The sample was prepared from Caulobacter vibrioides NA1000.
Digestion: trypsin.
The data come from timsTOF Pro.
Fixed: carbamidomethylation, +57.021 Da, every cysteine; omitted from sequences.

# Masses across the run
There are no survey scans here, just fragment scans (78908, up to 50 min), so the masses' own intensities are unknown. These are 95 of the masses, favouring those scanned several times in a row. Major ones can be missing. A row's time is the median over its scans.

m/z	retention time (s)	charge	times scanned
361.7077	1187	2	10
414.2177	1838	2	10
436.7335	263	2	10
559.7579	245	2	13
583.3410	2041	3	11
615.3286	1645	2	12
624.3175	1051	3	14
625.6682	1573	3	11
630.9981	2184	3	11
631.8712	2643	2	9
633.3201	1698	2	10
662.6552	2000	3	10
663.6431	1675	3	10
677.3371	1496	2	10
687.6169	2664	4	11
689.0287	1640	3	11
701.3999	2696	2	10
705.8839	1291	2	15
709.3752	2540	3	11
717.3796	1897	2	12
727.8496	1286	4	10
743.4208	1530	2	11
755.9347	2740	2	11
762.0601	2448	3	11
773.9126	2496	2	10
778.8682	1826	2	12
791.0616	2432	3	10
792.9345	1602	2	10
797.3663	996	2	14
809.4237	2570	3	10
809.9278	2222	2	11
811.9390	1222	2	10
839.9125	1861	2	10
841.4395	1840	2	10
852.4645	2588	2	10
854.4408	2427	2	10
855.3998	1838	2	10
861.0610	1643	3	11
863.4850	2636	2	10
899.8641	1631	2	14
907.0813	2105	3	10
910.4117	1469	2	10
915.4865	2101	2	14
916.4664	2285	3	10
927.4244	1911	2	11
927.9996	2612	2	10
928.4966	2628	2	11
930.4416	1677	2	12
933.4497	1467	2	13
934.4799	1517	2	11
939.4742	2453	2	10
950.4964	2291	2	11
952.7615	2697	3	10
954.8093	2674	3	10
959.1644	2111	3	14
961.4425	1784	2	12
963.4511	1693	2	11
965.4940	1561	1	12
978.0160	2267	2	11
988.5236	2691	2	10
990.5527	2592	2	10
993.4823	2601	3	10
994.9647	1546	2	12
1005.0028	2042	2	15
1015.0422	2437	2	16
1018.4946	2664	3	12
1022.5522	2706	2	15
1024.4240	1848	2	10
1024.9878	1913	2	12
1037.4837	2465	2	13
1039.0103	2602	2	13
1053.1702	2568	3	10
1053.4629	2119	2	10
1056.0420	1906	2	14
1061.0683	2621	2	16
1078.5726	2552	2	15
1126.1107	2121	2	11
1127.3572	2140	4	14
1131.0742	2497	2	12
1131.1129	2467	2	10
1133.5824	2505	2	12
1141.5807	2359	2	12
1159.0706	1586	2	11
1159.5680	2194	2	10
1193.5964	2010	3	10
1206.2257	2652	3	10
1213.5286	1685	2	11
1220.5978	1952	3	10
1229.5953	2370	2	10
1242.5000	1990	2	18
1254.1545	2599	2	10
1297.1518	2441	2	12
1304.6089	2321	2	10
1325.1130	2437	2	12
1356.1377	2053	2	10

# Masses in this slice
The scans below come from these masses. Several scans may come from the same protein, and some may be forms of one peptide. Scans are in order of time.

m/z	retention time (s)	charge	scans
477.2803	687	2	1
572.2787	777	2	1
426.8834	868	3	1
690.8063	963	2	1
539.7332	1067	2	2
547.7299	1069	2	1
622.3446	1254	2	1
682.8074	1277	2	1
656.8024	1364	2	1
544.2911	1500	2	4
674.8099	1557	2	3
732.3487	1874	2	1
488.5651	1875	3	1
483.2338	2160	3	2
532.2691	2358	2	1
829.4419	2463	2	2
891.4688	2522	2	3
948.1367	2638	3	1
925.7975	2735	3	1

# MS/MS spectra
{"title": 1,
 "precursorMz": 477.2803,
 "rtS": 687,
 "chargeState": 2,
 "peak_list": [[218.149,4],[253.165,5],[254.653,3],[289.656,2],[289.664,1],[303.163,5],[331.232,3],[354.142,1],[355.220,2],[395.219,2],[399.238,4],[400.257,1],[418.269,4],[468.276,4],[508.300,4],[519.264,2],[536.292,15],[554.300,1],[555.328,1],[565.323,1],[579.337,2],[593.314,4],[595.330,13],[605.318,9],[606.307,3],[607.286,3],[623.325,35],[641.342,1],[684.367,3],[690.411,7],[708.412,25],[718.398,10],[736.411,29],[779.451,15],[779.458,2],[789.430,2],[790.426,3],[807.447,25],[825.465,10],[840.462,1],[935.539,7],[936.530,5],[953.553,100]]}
Peak labels:
218.149  y2
253.165  b2-NH3
303.163  b5-H2O²⁺
331.232  y3
354.142  internal EHS
395.219  b7-H2O²⁺
399.238  b3
400.257  y4-H2O
418.269  y4
468.276  parent-H2O²⁺
508.300  a4
519.264  b4-NH3
536.292  b4
555.328  y5
595.330  a5
605.318  b5-H2O
606.307  b5-NH3
623.325  b5
684.367  y6
708.412  a6
718.398  b6-H2O
736.411  b6
779.451  a7
789.430  b7-H2O
790.426  b7-NH3
807.447  b7
840.462  y7
953.553  parent
Likeliest peptide: IREHSLAK (0.99)
Protein: Threonine--tRNA ligase (thrS, B8GZS7)

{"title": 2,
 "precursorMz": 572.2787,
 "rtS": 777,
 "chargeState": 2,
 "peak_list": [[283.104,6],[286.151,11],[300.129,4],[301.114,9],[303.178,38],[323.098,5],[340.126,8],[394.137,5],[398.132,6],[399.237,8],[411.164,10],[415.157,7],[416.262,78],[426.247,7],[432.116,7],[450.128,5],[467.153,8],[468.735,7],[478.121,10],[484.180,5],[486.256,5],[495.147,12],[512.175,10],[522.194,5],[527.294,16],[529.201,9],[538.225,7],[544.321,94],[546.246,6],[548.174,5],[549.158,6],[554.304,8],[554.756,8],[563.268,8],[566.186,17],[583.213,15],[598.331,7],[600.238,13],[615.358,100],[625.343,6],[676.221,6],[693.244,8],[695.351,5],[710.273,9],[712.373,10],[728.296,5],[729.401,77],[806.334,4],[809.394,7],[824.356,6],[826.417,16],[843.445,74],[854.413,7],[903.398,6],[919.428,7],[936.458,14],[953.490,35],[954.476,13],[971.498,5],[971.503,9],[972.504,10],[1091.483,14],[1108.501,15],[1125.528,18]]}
Peak labels:
283.104  b3-H2O
286.151  y2-NH3
300.129  internal NNA
301.114  b3
303.178  y2
398.132  b4-NH3
399.237  y3-NH3
415.157  b4
416.262  y3
486.256  y8²⁺
512.175  b5-NH3
527.294  y4-NH3
529.201  b5
544.321  y4
563.268  parent-H2O²⁺
583.213  b6-NH3
598.331  y5-NH3
600.238  b6
615.358  y5
712.373  y6-NH3
728.296  b7
729.401  y6
824.356  b8-NH3
826.417  y7-NH3
843.445  y7
954.476  y8-NH3
971.503  y8
972.504  y8 isotope
Likeliest peptide: GDQNNAQLQR (0.99)
Protein: Threonine--tRNA ligase (thrS, B8GZS7)

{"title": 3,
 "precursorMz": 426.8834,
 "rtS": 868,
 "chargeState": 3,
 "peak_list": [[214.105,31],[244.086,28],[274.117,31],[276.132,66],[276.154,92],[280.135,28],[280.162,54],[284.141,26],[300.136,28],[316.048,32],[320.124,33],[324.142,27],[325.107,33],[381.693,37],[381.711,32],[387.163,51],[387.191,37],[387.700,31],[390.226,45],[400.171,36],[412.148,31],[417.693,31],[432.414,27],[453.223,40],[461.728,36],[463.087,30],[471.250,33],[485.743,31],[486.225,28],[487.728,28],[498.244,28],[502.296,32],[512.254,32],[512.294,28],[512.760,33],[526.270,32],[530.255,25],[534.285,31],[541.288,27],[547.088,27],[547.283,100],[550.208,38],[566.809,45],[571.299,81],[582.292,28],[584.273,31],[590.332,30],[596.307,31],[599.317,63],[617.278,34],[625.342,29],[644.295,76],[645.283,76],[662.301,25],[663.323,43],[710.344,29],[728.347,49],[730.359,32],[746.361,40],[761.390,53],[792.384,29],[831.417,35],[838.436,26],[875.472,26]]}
Peak labels:
276.132  b2
276.154  y2
387.163  b3-H2O
486.225  internal VDRD
530.255  y4-NH3
547.283  y4
599.317  b5-H2O
644.295  y5-H2O
645.283  y5-NH3
662.301  y5
761.390  y6
Likeliest peptide: M[Oxidation]KEIVDRDEK (0.95)
Protein: Threonine--tRNA ligase (thrS, B8GZS7)

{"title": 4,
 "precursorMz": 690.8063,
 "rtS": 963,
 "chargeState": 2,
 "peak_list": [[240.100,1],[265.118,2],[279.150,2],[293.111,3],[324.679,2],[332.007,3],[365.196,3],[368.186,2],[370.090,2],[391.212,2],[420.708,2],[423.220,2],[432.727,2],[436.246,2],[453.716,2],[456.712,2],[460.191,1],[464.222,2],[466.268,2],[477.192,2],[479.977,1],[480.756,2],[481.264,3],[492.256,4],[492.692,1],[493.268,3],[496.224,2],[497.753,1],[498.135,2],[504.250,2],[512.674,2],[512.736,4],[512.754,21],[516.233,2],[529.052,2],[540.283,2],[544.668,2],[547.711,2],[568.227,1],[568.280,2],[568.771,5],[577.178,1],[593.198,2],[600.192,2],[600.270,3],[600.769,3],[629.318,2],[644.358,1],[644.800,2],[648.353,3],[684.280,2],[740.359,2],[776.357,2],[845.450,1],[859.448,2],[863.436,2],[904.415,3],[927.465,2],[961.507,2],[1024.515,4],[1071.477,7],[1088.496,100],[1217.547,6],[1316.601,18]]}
Peak labels:
265.118  a2
293.111  b2
477.192  b4
492.256  y4
496.224  y9²⁺
600.270  y11-H2O²⁺
600.769  y11-NH3²⁺
629.318  y5
776.357  y6
904.415  y8
1071.477  y10-NH3
1088.496  y10
1217.547  y11
Likeliest peptide: YEPSGAM[Oxidation]HGIM[Oxidation]R (0.99)
Protein: Threonine--tRNA ligase (thrS, B8GZS7)

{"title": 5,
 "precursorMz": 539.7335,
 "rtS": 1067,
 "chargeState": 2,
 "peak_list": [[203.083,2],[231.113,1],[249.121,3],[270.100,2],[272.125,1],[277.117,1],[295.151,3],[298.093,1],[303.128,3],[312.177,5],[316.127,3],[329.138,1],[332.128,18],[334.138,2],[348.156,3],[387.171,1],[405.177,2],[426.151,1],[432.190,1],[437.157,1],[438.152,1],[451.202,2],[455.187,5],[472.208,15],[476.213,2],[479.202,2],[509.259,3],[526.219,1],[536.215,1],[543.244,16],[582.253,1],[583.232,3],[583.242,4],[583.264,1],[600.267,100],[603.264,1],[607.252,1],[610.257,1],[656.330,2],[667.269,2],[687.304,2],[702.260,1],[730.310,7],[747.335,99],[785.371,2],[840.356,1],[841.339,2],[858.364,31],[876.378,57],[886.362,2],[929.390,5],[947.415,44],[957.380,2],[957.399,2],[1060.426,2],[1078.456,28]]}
Peak labels:
203.083  b2
249.121  internal EF-CO
272.125  y4²⁺
277.117  internal EF
295.151  y2-NH3
312.177  y2
316.127  internal EFG-H2O
332.128  b3
334.138  internal EFG
348.156  internal AEF
405.177  internal AEFG
455.187  y3-NH3
472.208  y3
526.219  y4-NH3
536.215  b5
543.244  y4
583.242  y5-NH3
600.267  y5
607.252  b6
730.310  y6-NH3
747.335  y6
858.364  y7-H2O
876.378  y7
947.415  y8
1078.456  parent
Likeliest peptide: MAEFGACHR (0.99)
Protein: Threonine--tRNA ligase (thrS, B8GZS7)

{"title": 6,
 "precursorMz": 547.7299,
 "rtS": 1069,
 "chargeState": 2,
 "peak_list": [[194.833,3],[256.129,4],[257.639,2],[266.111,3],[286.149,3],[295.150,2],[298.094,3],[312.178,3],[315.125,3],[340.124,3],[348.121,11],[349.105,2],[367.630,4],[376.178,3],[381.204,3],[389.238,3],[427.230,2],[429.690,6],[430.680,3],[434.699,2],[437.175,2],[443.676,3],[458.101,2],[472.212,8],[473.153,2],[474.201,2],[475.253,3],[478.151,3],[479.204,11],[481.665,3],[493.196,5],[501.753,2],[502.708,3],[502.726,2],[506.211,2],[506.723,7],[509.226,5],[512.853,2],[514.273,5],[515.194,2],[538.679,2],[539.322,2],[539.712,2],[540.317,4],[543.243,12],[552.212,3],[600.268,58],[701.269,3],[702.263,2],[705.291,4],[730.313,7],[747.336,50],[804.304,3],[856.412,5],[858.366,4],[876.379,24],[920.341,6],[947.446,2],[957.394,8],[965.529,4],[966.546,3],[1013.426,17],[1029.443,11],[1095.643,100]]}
Against scan 5, this peptide measures about 15.99 Da heavier. Shared peaks include scan 5's y2, y3, y4, y5, y6 and y7. Shifted by that mass: scan 5's b3 to 348.121, b5 to 552.212.
Peak labels:
295.150  y2-NH3
312.178  y2
348.121  b3
429.690  y7-H2O²⁺
472.212  y3
543.243  y4
552.212  b5
600.268  y5
730.313  y6-NH3
747.336  y6
858.366  y7-H2O
876.379  y7
920.341  b8
Likeliest peptide: M[Oxidation]AEFGACHR (0.99)
Protein: Threonine--tRNA ligase (thrS, B8GZS7)

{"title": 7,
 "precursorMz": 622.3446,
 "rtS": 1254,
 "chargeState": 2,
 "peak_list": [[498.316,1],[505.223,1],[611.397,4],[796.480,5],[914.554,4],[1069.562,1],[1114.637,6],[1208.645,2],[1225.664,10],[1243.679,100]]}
Peak labels:
498.316  y4-NH3
611.397  y5-NH3
796.480  y7-NH3
914.554  y8
1069.562  b10
1114.637  y10
1243.679  parent
Likeliest peptide: EAETGQLALRR (0.90)
Protein: Threonine--tRNA ligase (thrS, B8GZS7)

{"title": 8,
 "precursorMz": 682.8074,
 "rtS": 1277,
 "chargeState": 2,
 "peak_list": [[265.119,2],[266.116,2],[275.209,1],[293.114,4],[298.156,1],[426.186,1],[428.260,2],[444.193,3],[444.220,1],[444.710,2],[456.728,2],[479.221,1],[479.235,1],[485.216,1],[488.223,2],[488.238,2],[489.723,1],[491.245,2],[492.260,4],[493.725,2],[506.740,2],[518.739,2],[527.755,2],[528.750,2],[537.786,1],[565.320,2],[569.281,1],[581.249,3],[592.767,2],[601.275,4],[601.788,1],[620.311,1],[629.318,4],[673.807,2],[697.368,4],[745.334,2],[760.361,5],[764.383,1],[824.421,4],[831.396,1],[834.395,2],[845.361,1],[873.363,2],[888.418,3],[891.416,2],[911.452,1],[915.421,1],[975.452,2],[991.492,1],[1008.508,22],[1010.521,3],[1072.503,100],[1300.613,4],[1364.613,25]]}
Compared with scan 4, the neutral mass is about 16.00 Da lighter. Recurring here: scan 4's b2, y4 and y5. Shifted by that mass, divided by the ion's charge: scan 4's y6 to 760.361, y8 to 888.418, y9²⁺ to 488.223, y10 to 1072.503.
Peak labels:
265.119  a2
293.114  b2
428.260  y4-CH4SO
444.193  internal PSGAM
444.710  y8²⁺
479.221  y9-H2O²⁺
488.223  y9²⁺
492.260  y4
527.755  y10-H2O²⁺
565.320  y5-CH4SO
569.281  y11-CH4SO²⁺
581.249  internal PSGAMH
592.767  y11-NH3²⁺
601.275  y11²⁺
629.318  y5
673.807  parent-H2O²⁺
760.361  y6
824.421  y8-CH4SO
831.396  y7
845.361  a8
873.363  b8
888.418  y8
911.452  y9-CH4SO
975.452  y9
1008.508  y10-CH4SO
1072.503  y10
1364.613  parent
Likeliest peptide: YEPSGAMHGIM[Oxidation]R (0.99)
Protein: Threonine--tRNA ligase (thrS, B8GZS7)

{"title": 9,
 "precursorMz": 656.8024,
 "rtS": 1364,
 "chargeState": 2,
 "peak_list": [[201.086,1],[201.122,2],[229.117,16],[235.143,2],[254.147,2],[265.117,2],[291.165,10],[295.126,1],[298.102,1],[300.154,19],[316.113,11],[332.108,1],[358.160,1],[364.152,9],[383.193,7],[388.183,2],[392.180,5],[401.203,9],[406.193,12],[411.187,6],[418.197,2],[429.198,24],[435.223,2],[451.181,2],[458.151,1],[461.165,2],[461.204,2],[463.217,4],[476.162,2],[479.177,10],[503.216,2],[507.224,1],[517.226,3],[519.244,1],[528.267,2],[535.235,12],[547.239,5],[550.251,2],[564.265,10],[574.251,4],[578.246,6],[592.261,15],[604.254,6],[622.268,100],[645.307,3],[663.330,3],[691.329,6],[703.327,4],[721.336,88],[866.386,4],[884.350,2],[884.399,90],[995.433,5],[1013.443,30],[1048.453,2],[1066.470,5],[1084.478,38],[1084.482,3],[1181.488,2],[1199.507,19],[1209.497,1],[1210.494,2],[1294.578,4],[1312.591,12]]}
Peak labels:
201.086  internal AE
201.122  a2
229.117  b2
291.165  y3
298.102  internal DAE-H2O
300.154  b3
316.113  internal DAE
332.108  internal SED
364.152  internal AEY
388.183  y4-H2O
392.180  internal EYV
401.203  a4
406.193  y4
411.187  b4-H2O
429.198  b4
463.217  internal AEYV
479.177  internal DAEY
507.224  y9²⁺
517.226  y5-H2O
535.235  y5
564.265  a5
574.251  b5-H2O
592.261  b5
604.254  y6-H2O
622.268  y6
663.330  a6
691.329  b6
703.327  y7-H2O
721.336  y7
866.386  y8-H2O
884.399  y8
995.433  y9-H2O
1013.443  y9
1066.470  y10-H2O
1084.478  y10
1181.488  y11-H2O
1199.507  y11
1312.591  parent
Likeliest peptide: LDAEYVSEDGSK (0.99)
Protein: Threonine--tRNA ligase (thrS, B8GZS7)

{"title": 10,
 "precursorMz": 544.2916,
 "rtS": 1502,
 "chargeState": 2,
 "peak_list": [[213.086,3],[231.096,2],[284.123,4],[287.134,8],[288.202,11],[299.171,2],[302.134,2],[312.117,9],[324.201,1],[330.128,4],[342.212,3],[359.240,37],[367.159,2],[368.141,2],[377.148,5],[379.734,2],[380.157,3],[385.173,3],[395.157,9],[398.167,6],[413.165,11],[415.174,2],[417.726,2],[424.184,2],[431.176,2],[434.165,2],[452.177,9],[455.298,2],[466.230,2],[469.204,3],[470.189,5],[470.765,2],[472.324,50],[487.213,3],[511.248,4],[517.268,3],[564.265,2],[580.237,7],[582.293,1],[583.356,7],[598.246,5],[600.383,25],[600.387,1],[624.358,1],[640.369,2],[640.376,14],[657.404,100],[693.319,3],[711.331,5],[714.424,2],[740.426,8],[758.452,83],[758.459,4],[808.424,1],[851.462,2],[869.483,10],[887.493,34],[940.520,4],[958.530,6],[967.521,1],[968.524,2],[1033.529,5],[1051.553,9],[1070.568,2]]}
Peak labels:
213.086  internal ET-H2O
231.096  internal ET
287.134  internal TGQ
288.202  y2
299.171  internal GQL
302.134  a3
312.117  b3-H2O
330.128  b3
342.212  y3-NH3
359.240  y3
413.165  b4-H2O
431.176  b4
455.298  y4-NH3
470.189  b5-H2O
470.765  y9-H2O²⁺
472.324  y4
583.356  y5-NH3
598.246  b6-H2O
600.383  y5
640.376  y6-NH3
657.404  y6
711.331  b7-H2O
758.452  y7
869.483  y8-H2O
887.493  y8
940.520  y9-H2O
958.530  y9
Likeliest peptide: EAETGQLALR (0.99)
Protein: Threonine--tRNA ligase (thrS, B8GZS7)

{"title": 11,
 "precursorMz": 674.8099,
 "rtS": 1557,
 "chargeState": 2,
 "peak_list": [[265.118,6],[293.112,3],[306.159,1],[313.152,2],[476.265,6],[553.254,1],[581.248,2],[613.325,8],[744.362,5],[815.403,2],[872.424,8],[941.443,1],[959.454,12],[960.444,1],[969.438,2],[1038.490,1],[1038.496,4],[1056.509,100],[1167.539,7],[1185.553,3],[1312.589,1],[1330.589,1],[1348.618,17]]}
Relative to scan 8, the neutral mass is about 16.00 Da lighter. The peaks in common include scan 8's b2. Shifted by that mass: that scan's y4 to 476.265, y5 to 613.325, y6 to 744.362, y7 to 815.403, y8 to 872.424.
Peak labels:
265.118  a2
293.112  b2
306.159  y2
313.152  internal PSGA
476.265  y4
581.248  internal PSGAMH
613.325  y5
744.362  y6
815.403  y7
872.424  y8
941.443  y9-H2O
959.454  y9
1038.496  y10-H2O
1056.509  y10
1167.539  y11-H2O
1185.553  y11
1348.618  parent
Likeliest peptide: YEPSGAMHGIMR (0.99)
Protein: Threonine--tRNA ligase (thrS, B8GZS7)

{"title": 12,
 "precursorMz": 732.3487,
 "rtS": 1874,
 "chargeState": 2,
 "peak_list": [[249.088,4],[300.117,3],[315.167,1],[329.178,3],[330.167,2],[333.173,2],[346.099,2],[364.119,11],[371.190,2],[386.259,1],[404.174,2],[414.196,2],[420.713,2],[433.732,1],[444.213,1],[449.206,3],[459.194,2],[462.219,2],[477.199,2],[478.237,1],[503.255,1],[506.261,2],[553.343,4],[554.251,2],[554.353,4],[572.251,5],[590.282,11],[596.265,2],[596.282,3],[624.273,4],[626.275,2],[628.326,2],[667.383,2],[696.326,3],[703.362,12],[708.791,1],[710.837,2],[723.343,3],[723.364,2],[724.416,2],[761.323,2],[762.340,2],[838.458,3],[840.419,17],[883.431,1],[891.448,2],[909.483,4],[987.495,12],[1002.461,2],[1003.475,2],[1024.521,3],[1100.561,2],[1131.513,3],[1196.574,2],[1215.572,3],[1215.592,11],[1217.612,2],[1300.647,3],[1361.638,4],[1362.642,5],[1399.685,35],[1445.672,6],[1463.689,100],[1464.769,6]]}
Peak labels:
249.088  b2
300.117  b3-CH4SO
315.167  y3-H2O
333.173  y3
364.119  b3
371.190  internal IQE
420.713  y7²⁺
444.213  y4-H2O
449.206  a4
459.194  b4-H2O
462.219  y4
477.199  b4
590.282  y5
624.273  b5
703.362  y6
723.343  parent-H2O²⁺
761.323  b6
840.419  y7
987.495  y8
1002.461  b8
1100.561  y9
1131.513  b9
1215.592  y10
1362.642  y11
1463.689  parent
Likeliest peptide: TM[Oxidation]DLFHIQEEGK (0.99)
Protein: Threonine--tRNA ligase (thrS, B8GZS7)

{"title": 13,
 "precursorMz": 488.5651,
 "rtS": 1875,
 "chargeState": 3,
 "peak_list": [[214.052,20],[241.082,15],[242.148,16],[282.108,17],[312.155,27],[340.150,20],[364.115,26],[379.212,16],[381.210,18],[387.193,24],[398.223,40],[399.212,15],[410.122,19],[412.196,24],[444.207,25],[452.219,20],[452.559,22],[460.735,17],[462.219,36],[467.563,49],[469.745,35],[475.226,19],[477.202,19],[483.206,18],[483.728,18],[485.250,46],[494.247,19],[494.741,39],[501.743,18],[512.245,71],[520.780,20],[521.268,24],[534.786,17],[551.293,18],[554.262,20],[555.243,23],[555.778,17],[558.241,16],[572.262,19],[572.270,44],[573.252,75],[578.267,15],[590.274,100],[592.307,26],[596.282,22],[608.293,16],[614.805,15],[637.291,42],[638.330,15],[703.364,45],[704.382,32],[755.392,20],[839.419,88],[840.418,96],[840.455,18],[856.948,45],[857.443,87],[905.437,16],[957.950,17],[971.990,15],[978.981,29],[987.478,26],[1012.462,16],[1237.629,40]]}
The same neutral mass as scan 12, in a different charge state and at about the same time. Recurring here: that scan's b3, b4, y4, y5, y6, y7 and y8.
Peak labels:
364.115  b3
412.196  y7-NH3²⁺
444.207  y4-H2O
462.219  y4
477.202  b4
485.250  y8-H2O²⁺
494.247  y8²⁺
501.743  b8²⁺
572.270  y5-H2O
573.252  y5-NH3
590.274  y5
608.293  y10²⁺
703.364  y6
840.418  y7
987.478  y8
Likeliest peptide: TM[Oxidation]DLFHIQEEGK (0.99)
Protein: Threonine--tRNA ligase (thrS, B8GZS7)

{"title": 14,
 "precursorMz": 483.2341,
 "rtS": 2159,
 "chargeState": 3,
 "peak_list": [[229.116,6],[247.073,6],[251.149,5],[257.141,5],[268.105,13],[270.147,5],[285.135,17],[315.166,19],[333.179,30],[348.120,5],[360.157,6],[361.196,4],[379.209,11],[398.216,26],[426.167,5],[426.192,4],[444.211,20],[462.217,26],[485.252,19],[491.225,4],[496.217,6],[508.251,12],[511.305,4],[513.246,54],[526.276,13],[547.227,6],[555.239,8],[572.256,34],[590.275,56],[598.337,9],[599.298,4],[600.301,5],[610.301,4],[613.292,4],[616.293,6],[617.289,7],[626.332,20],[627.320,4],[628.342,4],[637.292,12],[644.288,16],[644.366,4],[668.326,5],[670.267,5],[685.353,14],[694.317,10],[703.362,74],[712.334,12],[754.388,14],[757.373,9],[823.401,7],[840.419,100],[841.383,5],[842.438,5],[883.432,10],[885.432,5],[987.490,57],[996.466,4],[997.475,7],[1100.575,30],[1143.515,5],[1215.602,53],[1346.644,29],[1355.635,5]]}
Compared with scan 13, the neutral mass is about 15.99 Da lighter. The peaks in common include scan 13's y4, y5, y6, y7 and y8. Shifted by that mass: scan 13's b3 to 348.120.
Peak labels:
247.073  internal MD
251.149  internal HI
257.141  internal FH-CO
285.135  internal FH
315.166  y3-H2O
333.179  y3
348.120  b3
360.157  internal MDL
379.209  internal HIQ
398.216  internal LFH
444.211  y4-H2O
462.217  y4
485.252  y8-H2O²⁺
508.251  internal HIQE
511.305  internal LFHI
513.246  internal DLFH
526.276  internal FHIQ
590.275  y5
599.298  y10-H2O²⁺
685.353  y6-H2O
703.362  y6
823.401  y7-NH3
840.419  y7
987.490  y8
1100.575  y9
1215.602  y10
1346.644  y11
Likeliest peptide: TMDLFHIQEEGK (0.99)
Protein: Threonine--tRNA ligase (thrS, B8GZS7)

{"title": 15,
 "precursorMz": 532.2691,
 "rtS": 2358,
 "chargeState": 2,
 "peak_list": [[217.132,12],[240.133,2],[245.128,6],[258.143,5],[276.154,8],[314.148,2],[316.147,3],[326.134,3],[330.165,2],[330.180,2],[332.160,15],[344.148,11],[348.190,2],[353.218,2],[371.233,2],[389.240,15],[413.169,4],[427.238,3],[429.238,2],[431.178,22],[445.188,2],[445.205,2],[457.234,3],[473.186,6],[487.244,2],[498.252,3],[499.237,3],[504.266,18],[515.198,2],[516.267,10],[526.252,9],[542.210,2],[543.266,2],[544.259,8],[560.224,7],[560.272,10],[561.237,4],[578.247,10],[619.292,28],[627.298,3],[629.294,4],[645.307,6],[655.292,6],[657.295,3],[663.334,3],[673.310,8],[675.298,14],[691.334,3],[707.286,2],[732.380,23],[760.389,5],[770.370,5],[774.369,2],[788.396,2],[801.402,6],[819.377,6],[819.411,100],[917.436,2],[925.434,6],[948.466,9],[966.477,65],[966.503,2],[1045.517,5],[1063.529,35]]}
Peak labels:
217.132  a2
245.128  b2
258.143  y2-H2O
276.154  y2
314.148  b3-H2O
316.147  internal SLD
330.180  internal FSL-H2O
332.160  b3
348.190  internal FSL
389.240  y3
427.238  b4-H2O
431.178  internal SLDD
473.186  internal DDLE
487.244  y4-NH3
504.266  y4
560.272  b5
619.292  y5
675.298  b6
732.380  y6
770.370  b7-H2O
801.402  y7-H2O
819.411  y7
948.466  y8-H2O
966.477  y8
1063.529  parent
Likeliest peptide: PFSLDDLEK (0.99)
Protein: Threonine--tRNA ligase (thrS, B8GZS7)

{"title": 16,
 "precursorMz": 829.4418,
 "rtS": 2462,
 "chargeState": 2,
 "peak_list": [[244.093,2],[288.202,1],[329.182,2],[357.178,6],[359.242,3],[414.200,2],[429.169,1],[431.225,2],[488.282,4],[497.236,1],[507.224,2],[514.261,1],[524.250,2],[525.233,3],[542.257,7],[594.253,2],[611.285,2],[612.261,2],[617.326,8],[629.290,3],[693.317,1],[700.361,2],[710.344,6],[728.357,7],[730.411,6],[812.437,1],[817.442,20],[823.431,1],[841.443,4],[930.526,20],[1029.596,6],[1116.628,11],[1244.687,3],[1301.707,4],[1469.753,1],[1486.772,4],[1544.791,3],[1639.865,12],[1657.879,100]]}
Peak labels:
244.093  internal GGE
288.202  y2
329.182  a4
357.178  b4
359.242  y3
414.200  b5
488.282  y4
514.261  a6
524.250  b6-H2O
525.233  b6-NH3
542.257  b6
611.285  b7-H2O
612.261  b7-NH3
617.326  y5
629.290  b7
700.361  a8
710.344  b8-H2O
728.357  b8
730.411  y6
817.442  y7
823.431  b9-H2O
841.443  b9
930.526  y8
1029.596  y9
1116.628  y10
1244.687  y11
1301.707  y12
1469.753  y14-H2O
1544.791  y15
1657.879  parent
Likeliest peptide: LGGEGQSVLSLEEALR (0.99)
Protein: Threonine--tRNA ligase (thrS, B8GZS7)

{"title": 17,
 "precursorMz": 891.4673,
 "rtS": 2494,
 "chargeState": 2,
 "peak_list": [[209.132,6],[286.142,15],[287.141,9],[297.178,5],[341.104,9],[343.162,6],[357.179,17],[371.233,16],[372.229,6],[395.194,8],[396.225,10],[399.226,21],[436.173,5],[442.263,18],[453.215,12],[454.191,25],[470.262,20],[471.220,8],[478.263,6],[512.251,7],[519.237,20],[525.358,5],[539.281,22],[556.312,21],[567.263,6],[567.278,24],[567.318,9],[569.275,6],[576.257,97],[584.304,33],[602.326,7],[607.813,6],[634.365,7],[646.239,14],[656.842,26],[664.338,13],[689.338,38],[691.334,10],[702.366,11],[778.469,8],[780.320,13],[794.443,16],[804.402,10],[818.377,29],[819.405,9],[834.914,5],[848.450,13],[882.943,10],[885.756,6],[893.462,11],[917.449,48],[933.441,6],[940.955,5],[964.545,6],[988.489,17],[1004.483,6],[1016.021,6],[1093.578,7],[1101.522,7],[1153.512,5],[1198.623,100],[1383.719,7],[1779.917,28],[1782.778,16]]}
Peak labels:
286.142  b3
396.225  internal IANP
399.226  b4
442.263  a5
470.262  b5
519.237  y4
556.312  a6
567.278  b6-NH3
576.257  y5
584.304  b6
656.842  y12²⁺
664.338  b7-NH3
689.338  y6
794.443  b8
818.377  y7
848.450  b9-NH3
882.943  parent-NH3²⁺
917.449  y8
964.545  b10
988.489  y9
1093.578  b11
1198.623  y11
1383.719  y13
Likeliest peptide: GLDIANPIAVEIGPSCR (0.99)
Protein: MerR-family transcriptional regulator (CCNA_01840, A0A0H3C8X6)

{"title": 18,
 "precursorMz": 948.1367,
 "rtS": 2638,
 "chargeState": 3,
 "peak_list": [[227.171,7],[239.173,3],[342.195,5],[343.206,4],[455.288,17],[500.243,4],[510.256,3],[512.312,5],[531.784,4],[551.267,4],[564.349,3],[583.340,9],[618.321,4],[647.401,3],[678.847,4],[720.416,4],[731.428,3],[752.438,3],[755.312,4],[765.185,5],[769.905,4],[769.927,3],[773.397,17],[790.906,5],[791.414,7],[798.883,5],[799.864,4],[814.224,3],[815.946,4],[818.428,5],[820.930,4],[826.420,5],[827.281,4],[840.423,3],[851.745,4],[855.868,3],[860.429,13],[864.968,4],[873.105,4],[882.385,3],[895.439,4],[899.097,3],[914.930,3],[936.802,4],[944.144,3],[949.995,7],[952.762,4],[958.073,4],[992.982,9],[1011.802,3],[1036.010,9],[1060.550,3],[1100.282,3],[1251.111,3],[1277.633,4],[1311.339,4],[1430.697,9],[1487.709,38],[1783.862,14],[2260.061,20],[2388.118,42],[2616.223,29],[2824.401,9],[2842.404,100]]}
Peak labels:
227.171  b2
455.288  b4
512.312  b5
583.340  b6
773.397  y6
790.906  b16²⁺
791.414  b16²⁺ isotope
799.864  y16-NH3²⁺
860.429  y7
1060.550  y9
1251.111  y24²⁺
1430.697  y13
1487.709  y14
2260.061  y21
2388.118  y23
2616.223  y25
2842.404  parent
Likeliest peptide: LIDLGAFERPDGAGPASDLSSPTDWVR (0.90)
Protein: MerR-family transcriptional regulator (CCNA_01840, A0A0H3C8X6)

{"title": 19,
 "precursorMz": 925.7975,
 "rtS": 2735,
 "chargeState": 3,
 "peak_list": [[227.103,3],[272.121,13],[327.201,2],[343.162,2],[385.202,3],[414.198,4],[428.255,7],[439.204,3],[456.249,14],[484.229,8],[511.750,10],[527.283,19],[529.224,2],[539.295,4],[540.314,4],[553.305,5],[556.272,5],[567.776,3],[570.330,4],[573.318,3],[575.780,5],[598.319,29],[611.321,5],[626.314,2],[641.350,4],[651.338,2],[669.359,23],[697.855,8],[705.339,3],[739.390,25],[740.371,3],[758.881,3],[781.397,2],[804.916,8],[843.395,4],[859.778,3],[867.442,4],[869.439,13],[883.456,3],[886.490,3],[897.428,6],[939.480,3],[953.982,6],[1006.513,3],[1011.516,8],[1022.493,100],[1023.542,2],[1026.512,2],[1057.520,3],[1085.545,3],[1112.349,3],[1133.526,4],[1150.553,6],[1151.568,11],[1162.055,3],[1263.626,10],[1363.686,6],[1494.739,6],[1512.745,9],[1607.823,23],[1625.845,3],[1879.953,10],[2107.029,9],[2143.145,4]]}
Peak labels:
272.121  b3
327.201  internal AALA
343.162  b4
456.249  b5
511.750  y10²⁺
527.283  b6
575.780  y11²⁺
598.319  b7
611.321  y5
651.338  b8-H2O
669.359  b8
739.390  y7
781.397  y15-NH3²⁺
869.439  b10
953.982  y19²⁺
1011.516  b12
1022.493  y10
1133.526  y11-NH3
1150.553  y11
1151.568  y24-H2O²⁺
1263.626  y12
1494.739  b17-H2O
1512.745  b17
1607.823  b18-H2O
1625.845  b18
2107.029  y21
Likeliest peptide: AEAALAAAAEAAGETLTLQPGEGAFYGPK (0.90)
Protein: Threonine--tRNA ligase (thrS, B8GZS7)

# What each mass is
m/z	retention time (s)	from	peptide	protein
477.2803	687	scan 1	IREHSLAK	thrS
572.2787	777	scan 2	GDQNNAQLQR	thrS
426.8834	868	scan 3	M[Oxidation]KEIVDRDEK	thrS
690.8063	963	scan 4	YEPSGAM[Oxidation]HGIM[Oxidation]R	thrS
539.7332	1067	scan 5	MAEFGACHR	thrS
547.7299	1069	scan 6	M[Oxidation]AEFGACHR	thrS
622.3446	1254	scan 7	EAETGQLALRR	thrS
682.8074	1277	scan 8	YEPSGAMHGIM[Oxidation]R	thrS
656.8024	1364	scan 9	LDAEYVSEDGSK	thrS
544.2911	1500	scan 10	EAETGQLALR	thrS
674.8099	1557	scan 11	YEPSGAMHGIMR	thrS
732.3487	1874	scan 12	TM[Oxidation]DLFHIQEEGK	thrS
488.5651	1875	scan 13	TM[Oxidation]DLFHIQEEGK	thrS
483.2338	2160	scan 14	TMDLFHIQEEGK	thrS
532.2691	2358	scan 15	PFSLDDLEK	thrS
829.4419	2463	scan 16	LGGEGQSVLSLEEALR	thrS
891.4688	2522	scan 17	GLDIANPIAVEIGPSCR	MerR-family transcriptional regulator (A0A0H3C8X6)
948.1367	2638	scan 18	LIDLGAFERPDGAGPASDLSSPTDWVR	MerR-family transcriptional regulator (A0A0H3C8X6)
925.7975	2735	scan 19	AEAALAAAAEAAGETLTLQPGEGAFYGPK	thrS

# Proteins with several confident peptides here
- Scans 1, 2, 3, 4, 5, 6, 7, 8, 9, 10, 11, 12, 13, 14, 15, 16 and 19: 12 peptides of Threonine--tRNA ligase (thrS, B8GZS7). These scans cover residues 116-124, 129-138, 213-222, 255-266, 361-381, 443-471, 499-510, 588-595 and 606-632 of its 655 residues.
- Scans 17 and 18: 2 peptides of MerR-family transcriptional regulator (CCNA_01840, A0A0H3C8X6). These scans cover residues 130-156 and 429-445 of its 480 residues.